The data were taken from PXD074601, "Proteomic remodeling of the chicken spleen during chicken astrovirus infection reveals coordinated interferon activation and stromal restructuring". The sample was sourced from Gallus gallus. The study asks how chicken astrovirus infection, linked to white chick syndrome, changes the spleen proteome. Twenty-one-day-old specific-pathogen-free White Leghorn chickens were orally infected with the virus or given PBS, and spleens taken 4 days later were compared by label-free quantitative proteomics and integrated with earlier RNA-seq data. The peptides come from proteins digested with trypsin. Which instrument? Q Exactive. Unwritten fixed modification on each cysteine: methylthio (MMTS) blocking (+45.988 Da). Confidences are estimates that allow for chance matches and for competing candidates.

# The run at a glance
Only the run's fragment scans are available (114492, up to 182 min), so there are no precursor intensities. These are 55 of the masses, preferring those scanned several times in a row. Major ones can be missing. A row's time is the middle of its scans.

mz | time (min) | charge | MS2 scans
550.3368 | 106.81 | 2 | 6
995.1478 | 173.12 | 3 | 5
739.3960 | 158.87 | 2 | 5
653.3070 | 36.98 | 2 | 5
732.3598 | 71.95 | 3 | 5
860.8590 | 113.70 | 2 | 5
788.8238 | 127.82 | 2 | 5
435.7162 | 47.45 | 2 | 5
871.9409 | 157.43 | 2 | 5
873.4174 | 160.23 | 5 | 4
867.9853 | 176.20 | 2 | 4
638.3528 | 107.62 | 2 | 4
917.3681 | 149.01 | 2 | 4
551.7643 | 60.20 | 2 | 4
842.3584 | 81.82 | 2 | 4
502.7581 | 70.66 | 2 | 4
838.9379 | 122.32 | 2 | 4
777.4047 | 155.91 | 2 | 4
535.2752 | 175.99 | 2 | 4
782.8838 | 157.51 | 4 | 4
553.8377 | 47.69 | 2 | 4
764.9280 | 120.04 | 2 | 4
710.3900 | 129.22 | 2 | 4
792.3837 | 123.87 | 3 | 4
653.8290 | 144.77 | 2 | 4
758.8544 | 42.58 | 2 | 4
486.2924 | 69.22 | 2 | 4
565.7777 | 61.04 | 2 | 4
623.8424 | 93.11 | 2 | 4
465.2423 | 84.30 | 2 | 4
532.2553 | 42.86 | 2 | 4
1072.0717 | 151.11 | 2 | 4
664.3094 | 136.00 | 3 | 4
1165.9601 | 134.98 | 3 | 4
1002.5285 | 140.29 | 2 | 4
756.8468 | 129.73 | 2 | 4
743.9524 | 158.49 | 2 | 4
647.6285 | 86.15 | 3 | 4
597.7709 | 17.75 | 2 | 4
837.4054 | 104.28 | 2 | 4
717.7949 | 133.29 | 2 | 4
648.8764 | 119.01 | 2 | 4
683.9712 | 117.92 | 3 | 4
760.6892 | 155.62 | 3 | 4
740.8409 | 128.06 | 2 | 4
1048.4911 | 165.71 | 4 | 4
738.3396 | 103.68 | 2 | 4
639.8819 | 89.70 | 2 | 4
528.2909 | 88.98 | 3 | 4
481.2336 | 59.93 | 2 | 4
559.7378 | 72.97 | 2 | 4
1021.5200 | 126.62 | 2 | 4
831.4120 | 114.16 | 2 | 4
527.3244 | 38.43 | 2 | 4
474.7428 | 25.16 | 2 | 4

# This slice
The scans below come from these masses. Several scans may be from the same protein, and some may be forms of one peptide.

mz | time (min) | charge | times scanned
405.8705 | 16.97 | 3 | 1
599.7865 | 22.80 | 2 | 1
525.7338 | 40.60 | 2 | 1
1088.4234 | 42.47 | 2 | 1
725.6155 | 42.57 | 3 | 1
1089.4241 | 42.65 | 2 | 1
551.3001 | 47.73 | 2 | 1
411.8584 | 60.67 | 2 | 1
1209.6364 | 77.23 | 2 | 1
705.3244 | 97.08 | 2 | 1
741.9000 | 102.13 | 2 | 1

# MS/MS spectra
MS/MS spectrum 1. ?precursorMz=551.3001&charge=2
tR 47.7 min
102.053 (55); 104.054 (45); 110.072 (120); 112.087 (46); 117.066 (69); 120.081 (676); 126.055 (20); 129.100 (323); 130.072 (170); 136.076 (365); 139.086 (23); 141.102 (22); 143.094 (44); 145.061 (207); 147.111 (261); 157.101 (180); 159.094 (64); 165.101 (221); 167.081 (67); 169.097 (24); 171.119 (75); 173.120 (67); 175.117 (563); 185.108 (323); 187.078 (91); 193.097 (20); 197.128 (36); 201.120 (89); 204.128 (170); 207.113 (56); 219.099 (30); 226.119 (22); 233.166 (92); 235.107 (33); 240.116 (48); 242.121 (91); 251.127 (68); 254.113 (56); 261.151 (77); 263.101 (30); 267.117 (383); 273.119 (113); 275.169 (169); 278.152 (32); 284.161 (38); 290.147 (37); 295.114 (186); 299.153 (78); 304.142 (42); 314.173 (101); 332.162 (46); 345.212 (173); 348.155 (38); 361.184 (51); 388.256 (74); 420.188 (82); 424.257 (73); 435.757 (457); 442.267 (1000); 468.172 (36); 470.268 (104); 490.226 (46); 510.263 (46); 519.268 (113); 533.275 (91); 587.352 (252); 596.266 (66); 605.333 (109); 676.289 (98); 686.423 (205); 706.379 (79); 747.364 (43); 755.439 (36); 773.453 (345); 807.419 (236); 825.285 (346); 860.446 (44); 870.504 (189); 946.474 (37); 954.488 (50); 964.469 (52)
Sequence: SGSPSVAQLAGK (0.99)
From: RCSD domain containing 1 (RCSD1, A0A8V0Y4C0)
Fragment assignments: 117.066 -> a2, 145.061 -> b2, 147.111 -> y1, 275.169 -> y3, 284.161 -> PSV internal, 388.256 -> y4, 435.757 -> y9++, 470.268 -> y10-H2O++, 587.352 -> y6, 686.423 -> y7, 755.439 -> y8-H2O, 773.453 -> y8, 870.504 -> y9
Apparently also in the isolation window: M[Oxidation]FTTYPPTK [z=2] - 295.114 -> b2, 345.212 -> y3, 442.267 -> y4, 605.333 -> y5, 706.379 -> y6, 954.488 -> y8

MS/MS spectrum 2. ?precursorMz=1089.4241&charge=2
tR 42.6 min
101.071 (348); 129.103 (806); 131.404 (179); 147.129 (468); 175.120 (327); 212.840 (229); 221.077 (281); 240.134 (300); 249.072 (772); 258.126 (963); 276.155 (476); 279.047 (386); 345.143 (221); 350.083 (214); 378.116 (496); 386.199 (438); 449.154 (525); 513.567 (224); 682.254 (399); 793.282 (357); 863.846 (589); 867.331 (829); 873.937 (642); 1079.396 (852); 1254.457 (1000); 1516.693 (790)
Sequence: VCEASQEKEEEGGACEQEK isolated at M+3 (0.90)
From: RCSD domain containing 1 (RCSD1, A0A8V0Y4C0)
Fragment assignments: 101.071 -> Imm-Q, 129.103 -> y1-H2O, 221.077 -> a2, 249.072 -> b2, 276.155 -> y2, 279.047 -> CE internal, 350.083 -> CEA internal, 378.116 -> b3, 386.199 -> y3-H2O, 449.154 -> b4, 682.254 -> y5, 793.282 -> b7, 863.846 -> y15++, 867.331 -> y8, 1079.396 -> parent-NH3++, 1254.457 -> y11

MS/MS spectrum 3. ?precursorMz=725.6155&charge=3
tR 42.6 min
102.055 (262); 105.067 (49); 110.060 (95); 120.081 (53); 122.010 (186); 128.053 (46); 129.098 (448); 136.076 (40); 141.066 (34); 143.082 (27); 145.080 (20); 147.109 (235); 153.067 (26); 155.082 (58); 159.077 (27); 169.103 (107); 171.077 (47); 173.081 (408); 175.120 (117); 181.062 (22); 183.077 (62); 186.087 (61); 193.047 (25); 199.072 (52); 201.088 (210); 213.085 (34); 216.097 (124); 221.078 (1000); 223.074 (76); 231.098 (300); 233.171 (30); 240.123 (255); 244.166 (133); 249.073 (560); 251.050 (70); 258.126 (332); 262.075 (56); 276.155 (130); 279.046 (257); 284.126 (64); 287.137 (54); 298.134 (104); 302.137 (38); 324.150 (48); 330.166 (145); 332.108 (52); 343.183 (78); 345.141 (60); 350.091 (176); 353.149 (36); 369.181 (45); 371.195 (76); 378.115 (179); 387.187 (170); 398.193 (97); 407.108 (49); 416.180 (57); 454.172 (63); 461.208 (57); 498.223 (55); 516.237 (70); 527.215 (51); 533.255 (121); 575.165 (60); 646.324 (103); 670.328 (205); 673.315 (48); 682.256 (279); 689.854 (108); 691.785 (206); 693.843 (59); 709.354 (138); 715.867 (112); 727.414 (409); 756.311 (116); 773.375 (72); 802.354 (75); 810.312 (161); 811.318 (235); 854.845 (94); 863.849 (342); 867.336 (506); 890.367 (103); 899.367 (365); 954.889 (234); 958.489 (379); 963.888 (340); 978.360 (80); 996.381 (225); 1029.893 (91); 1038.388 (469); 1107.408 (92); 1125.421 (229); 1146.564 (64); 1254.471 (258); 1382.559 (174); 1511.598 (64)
Sequence: VCEASQEKEEEGGACEQEK (0.99)
From: RCSD domain containing 1 (RCSD1, A0A8V0Y4C0)
Fragment assignments: 102.055 -> Imm-E, 141.066 -> AS-H2O internal, 159.077 -> AS internal, 183.077 -> EA-H2O internal, 186.087 -> GGA internal, 201.088 -> EA internal, 216.097 -> SQ internal, 221.078 -> a2, 249.073 -> b2, 251.050 -> CE-CO internal, 258.126 -> y4-H2O++, 276.155 -> y2, 279.046 -> CE internal, 287.137 -> ASQ internal, 345.141 -> SQE internal, 378.115 -> b3, 387.187 -> y3-NH3, 407.108 -> CEQ internal, 416.180 -> EASQ internal, 533.255 -> y4, 682.256 -> y5, 691.785 -> y12++, 756.311 -> y13++, 810.312 -> y7, 854.845 -> y15-H2O++, 863.849 -> y15++, 867.336 -> y8, 890.367 -> y16-H2O++, 899.367 -> y16++, 954.889 -> y17-H2O++, 963.888 -> y17++, 978.360 -> y9-H2O, 996.381 -> y9, 1038.388 -> y18++, 1107.408 -> y10-H2O, 1125.421 -> y10, 1254.471 -> y11, 1382.559 -> y12, 1511.598 -> y13

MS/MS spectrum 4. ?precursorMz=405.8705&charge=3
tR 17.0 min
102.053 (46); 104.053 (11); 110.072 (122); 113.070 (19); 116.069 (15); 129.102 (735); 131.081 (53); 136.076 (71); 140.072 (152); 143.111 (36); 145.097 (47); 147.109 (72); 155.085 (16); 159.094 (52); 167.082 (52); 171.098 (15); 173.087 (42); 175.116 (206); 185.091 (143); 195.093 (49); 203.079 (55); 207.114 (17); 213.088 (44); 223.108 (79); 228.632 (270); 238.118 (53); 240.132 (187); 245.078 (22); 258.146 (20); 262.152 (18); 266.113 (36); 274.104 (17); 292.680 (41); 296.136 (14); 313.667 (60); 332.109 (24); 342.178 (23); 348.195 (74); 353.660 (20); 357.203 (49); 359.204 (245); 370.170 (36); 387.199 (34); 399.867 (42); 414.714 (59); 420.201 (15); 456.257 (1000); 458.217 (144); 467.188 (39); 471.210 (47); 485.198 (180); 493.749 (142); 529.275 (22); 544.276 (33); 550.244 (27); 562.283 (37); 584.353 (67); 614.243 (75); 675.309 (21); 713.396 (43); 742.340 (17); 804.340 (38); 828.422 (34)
Sequence: QTASDEKPPSR (0.99)
From: RCSD domain containing 1 (RCSD1, A0A8V0Y4C0)
Fragment assignments: 167.082 -> PS-H2O internal, 171.098 -> y3-H2O++, 185.091 -> PS internal, 213.088 -> b2-NH3, 228.632 -> y4++, 240.132 -> EK-H2O internal, 245.078 -> DE internal, 258.146 -> EK internal, 262.152 -> y2, 274.104 -> ASD internal, 292.680 -> y5++, 332.109 -> SDE internal, 342.178 -> y3-NH3, 348.195 -> y6-H2O++, 357.203 -> y6++, 359.204 -> y3, 370.170 -> b4-H2O, 399.867 -> parent-H2O+++, 414.714 -> y7++, 420.201 -> b8-H2O++, 456.257 -> y4, 485.198 -> b5-H2O, 493.749 -> y9++, 544.276 -> y10++, 584.353 -> y5, 614.243 -> b6-H2O, 713.396 -> y6, 742.340 -> b7-H2O, 828.422 -> y7

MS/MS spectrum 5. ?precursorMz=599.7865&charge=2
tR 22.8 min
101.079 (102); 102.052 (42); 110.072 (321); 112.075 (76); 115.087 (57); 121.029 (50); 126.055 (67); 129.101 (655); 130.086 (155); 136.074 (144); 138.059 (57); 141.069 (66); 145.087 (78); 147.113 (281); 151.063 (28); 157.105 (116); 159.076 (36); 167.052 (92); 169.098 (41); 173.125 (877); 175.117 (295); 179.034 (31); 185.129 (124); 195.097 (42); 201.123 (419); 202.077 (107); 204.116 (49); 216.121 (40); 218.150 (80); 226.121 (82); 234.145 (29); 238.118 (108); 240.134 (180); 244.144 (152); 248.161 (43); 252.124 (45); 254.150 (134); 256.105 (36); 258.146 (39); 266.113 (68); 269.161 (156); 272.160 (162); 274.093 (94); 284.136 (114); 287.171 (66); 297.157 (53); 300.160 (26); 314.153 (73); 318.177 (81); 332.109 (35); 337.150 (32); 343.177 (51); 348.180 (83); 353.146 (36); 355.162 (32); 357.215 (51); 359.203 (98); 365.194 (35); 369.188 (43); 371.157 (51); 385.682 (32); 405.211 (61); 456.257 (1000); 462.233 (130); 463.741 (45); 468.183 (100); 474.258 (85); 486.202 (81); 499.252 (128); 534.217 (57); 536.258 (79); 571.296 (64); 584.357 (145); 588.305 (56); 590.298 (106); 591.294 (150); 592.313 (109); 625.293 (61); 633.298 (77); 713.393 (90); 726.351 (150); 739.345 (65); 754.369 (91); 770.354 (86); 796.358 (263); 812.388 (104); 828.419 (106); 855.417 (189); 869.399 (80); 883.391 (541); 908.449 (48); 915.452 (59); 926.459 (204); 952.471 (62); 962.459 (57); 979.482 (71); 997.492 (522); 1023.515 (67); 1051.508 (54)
Compared with scan 4, the neutral mass is about 17.03 Da lighter. Recurring here: that scan's y3, y4, y5, y6 and y7.
Sequence: [Gln->pyro-Glu]-QTASDEKPPSR (0.99)
From: RCSD domain containing 1 (RCSD1, A0A8V0Y4C0)
Fragment assignments: 175.117 -> y1, 266.113 -> b3-H2O, 353.146 -> b4-H2O, 359.203 -> y3, 371.157 -> b4, 456.257 -> y4, 584.357 -> y5, 713.393 -> y6, 828.419 -> y7, 915.452 -> y8

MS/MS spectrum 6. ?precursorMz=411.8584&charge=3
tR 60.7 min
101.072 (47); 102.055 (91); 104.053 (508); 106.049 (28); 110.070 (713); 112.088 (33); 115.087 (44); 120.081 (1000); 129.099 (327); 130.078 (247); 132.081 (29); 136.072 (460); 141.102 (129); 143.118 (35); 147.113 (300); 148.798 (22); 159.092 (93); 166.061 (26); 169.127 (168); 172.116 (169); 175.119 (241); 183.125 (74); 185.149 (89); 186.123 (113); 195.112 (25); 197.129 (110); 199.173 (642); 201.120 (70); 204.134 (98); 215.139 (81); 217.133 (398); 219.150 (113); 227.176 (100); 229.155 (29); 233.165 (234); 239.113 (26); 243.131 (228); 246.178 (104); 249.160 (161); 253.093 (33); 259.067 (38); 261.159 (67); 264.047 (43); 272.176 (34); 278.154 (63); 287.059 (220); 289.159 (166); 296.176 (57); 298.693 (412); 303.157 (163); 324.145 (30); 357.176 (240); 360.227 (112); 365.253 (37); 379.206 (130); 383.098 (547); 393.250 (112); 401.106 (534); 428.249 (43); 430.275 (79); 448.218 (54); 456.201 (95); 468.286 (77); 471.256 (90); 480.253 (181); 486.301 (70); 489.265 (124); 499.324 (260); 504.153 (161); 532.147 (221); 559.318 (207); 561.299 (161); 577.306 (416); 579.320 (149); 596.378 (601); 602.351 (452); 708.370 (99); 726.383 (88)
Sequence: HCNMVLENVK isolated at M+1 (0.99)
From: Small nuclear ribonucleoprotein Sm D2 (SNRPD2, A0A8V0Y8F5)
Fragment assignments: 102.055 -> Imm-E, 104.053 -> Imm-M, 110.070 -> Imm-H, 147.113 -> y1, 229.155 -> y2-NH3, 246.178 -> y2, 259.067 -> a2, 287.059 -> b2, 357.176 -> LEN internal, 360.227 -> y3, 383.098 -> b3-H2O, 401.106 -> b3, 471.256 -> y4-H2O, 489.265 -> y4, 504.153 -> a4, 532.147 -> b4, 602.351 -> y5

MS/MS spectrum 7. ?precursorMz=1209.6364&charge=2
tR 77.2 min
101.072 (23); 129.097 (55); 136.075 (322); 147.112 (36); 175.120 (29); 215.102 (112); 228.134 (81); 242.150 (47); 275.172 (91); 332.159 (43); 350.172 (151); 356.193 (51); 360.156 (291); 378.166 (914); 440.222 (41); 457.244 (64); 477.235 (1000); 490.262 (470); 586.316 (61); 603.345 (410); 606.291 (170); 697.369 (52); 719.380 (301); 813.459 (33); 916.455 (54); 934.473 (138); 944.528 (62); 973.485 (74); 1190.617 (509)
Sequence: unidentified

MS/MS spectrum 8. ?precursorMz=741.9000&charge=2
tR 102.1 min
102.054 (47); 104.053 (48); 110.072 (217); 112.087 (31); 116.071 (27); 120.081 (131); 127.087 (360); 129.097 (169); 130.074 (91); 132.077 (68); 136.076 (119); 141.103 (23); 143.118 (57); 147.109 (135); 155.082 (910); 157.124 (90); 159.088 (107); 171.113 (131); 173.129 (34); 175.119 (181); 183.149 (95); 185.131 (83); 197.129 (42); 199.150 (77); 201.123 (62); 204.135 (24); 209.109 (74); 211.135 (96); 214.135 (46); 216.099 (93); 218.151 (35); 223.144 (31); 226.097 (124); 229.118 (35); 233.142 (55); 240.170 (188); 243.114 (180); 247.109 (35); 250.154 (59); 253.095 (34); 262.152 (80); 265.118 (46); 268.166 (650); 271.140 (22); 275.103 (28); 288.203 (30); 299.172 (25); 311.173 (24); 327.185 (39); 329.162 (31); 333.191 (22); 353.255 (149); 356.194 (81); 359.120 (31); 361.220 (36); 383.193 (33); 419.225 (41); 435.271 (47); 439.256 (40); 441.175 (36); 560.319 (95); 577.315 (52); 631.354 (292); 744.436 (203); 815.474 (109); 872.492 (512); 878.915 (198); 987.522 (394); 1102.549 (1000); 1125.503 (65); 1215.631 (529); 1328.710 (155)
Sequence: GPLLDDGALAQAVSR (0.99)
From: Family with sequence similarity 98 member A (FAM98A, Q5ZMB0)
Fragment assignments: 112.087 -> Imm-R-NH3, 127.087 -> a2, 143.118 -> AV-CO internal, 155.082 -> b2, 171.113 -> AV internal, 175.119 -> y1, 201.123 -> LD-CO internal, 229.118 -> LD internal, 240.170 -> a3, 250.154 -> b3-H2O, 262.152 -> y2, 268.166 -> b3, 271.140 -> AQA internal, 299.172 -> QAV internal, 359.120 -> DDGA internal, 361.220 -> y3, 439.256 -> PLLD internal, 560.319 -> y5, 631.354 -> y6, 744.436 -> y7, 815.474 -> y8, 872.492 -> y9, 987.522 -> y10, 1102.549 -> y11, 1215.631 -> y12, 1328.710 -> y13

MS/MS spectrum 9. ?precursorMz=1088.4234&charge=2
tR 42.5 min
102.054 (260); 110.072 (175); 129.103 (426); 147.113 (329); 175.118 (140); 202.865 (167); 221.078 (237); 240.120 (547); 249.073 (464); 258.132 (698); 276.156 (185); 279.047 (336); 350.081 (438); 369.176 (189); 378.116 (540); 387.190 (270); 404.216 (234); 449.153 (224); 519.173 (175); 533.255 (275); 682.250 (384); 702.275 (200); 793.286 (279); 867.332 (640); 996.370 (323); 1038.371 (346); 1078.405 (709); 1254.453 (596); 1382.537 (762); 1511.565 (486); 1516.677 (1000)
Sequence: VCEASQEKEEEGGACEQEK isolated at M+1 (0.99)
From: RCSD domain containing 1 (RCSD1, A0A8V0Y4C0)
Fragment assignments: 102.054 -> Imm-E, 129.103 -> y1-H2O, 147.113 -> y1, 221.078 -> a2, 249.073 -> b2, 276.156 -> y2, 279.047 -> CE internal, 350.081 -> CEA internal, 378.116 -> b3, 387.190 -> y3-NH3, 404.216 -> y3, 449.153 -> b4, 533.255 -> y4, 682.250 -> y5, 793.286 -> b7, 867.332 -> y8, 996.370 -> y9, 1038.371 -> y18++, 1254.453 -> y11, 1382.537 -> y12

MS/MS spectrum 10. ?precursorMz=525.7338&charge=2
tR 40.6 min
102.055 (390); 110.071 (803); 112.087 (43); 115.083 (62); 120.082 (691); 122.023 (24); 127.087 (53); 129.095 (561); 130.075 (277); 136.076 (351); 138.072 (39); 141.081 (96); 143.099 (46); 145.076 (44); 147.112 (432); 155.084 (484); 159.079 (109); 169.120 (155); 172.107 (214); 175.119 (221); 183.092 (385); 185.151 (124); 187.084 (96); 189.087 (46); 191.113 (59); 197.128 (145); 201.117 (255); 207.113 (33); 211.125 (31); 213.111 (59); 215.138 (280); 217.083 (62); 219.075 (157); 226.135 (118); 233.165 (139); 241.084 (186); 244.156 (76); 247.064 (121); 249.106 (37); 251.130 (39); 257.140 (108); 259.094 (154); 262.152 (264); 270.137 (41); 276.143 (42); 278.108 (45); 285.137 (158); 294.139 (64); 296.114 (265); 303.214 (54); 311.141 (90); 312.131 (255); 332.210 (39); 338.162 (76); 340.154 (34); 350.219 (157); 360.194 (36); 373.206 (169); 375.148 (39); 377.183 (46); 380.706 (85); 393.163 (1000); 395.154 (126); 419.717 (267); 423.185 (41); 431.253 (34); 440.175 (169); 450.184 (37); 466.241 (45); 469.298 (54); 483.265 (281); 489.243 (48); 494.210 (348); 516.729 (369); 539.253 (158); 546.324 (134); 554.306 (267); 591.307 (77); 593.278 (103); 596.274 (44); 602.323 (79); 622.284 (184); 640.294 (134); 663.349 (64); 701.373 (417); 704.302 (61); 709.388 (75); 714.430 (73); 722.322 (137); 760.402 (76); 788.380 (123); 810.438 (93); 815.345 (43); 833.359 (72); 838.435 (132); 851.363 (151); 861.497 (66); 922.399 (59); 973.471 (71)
Sequence: QAEEVTPCK (0.99)
From: RCSD domain containing 1 (RCSD1, A0A8V0Y4C0)
Fragment assignments: 102.055 -> Imm-E, 147.112 -> y1, 172.107 -> a2, 393.163 -> y3, 440.175 -> b4-H2O, 494.210 -> y4, 516.729 -> parent-H2O++, 593.278 -> y5, 640.294 -> b6-H2O, 722.322 -> y6, 833.359 -> y7-H2O, 851.363 -> y7, 922.399 -> y8
Apparently also in the isolation window: IVHFAPGPGR [z=2] - 175.119 -> y1, 350.219 -> b3, 483.265 -> y5, 554.306 -> y6, 701.373 -> y7, 838.435 -> y8

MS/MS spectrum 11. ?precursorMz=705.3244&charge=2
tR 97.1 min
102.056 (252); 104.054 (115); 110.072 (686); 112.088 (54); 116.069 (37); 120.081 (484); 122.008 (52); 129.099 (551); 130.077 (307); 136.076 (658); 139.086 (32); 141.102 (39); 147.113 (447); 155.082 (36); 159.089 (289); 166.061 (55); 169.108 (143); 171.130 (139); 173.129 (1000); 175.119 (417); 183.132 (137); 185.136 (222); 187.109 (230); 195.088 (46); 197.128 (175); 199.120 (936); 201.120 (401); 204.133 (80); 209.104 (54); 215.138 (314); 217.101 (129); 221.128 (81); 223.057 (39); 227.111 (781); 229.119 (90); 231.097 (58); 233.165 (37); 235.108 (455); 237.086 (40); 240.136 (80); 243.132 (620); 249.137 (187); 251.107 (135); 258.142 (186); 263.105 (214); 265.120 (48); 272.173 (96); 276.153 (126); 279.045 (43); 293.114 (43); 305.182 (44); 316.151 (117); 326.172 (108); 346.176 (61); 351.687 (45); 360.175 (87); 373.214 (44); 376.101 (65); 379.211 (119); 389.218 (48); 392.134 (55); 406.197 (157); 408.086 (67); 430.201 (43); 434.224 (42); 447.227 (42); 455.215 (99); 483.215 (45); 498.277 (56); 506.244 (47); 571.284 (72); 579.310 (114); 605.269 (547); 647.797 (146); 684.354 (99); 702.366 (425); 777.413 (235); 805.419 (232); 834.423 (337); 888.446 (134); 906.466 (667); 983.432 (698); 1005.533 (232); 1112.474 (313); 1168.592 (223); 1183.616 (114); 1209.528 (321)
Sequence: SIPECGPTGFVEK (0.99)
From: Protein JTB (LOC121112063, A0A8V1A8U2)
Fragment assignments: 102.056 -> Imm-E, 120.081 -> Imm-F, 147.113 -> y1, 173.129 -> a2, 201.120 -> b2, 258.142 -> y2-H2O, 276.153 -> y2, 376.101 -> PEC internal, 389.218 -> y7++, 483.215 -> y9-H2O++, 579.310 -> y5, 605.269 -> y11++, 777.413 -> y7, 834.423 -> y8, 983.432 -> y9, 1112.474 -> y10, 1209.528 -> y11

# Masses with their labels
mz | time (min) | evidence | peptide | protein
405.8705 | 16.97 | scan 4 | QTASDEKPPSR | RCSD1
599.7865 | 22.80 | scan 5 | [Gln->pyro-Glu]-QTASDEKPPSR | RCSD1
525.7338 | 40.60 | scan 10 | QAEEVTPCK | RCSD1
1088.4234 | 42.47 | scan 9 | VCEASQEKEEEGGACEQEK isolated at M+1 | RCSD1
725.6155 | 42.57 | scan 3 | VCEASQEKEEEGGACEQEK | RCSD1
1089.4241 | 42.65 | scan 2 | VCEASQEKEEEGGACEQEK isolated at M+3 | RCSD1
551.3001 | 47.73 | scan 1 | SGSPSVAQLAGK | RCSD1
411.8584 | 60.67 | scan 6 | HCNMVLENVK isolated at M+1 | SNRPD2
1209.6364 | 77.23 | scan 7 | unlabelled | -
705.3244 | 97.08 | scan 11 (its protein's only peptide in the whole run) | SIPECGPTGFVEK | Protein JTB (A0A8V1A8U2) (rests on one peptide)
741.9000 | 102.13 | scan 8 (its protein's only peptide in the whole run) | GPLLDDGALAQAVSR | FAM98A (rests on one peptide)

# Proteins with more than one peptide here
- Scans 1, 2, 3, 4, 5, 9 and 10: 4 peptides of RCSD domain containing 1 (RCSD1, A0A8V0Y4C0). These scans cover residues 29-40, 241-251, 266-274 and 309-327 of its 385 residues.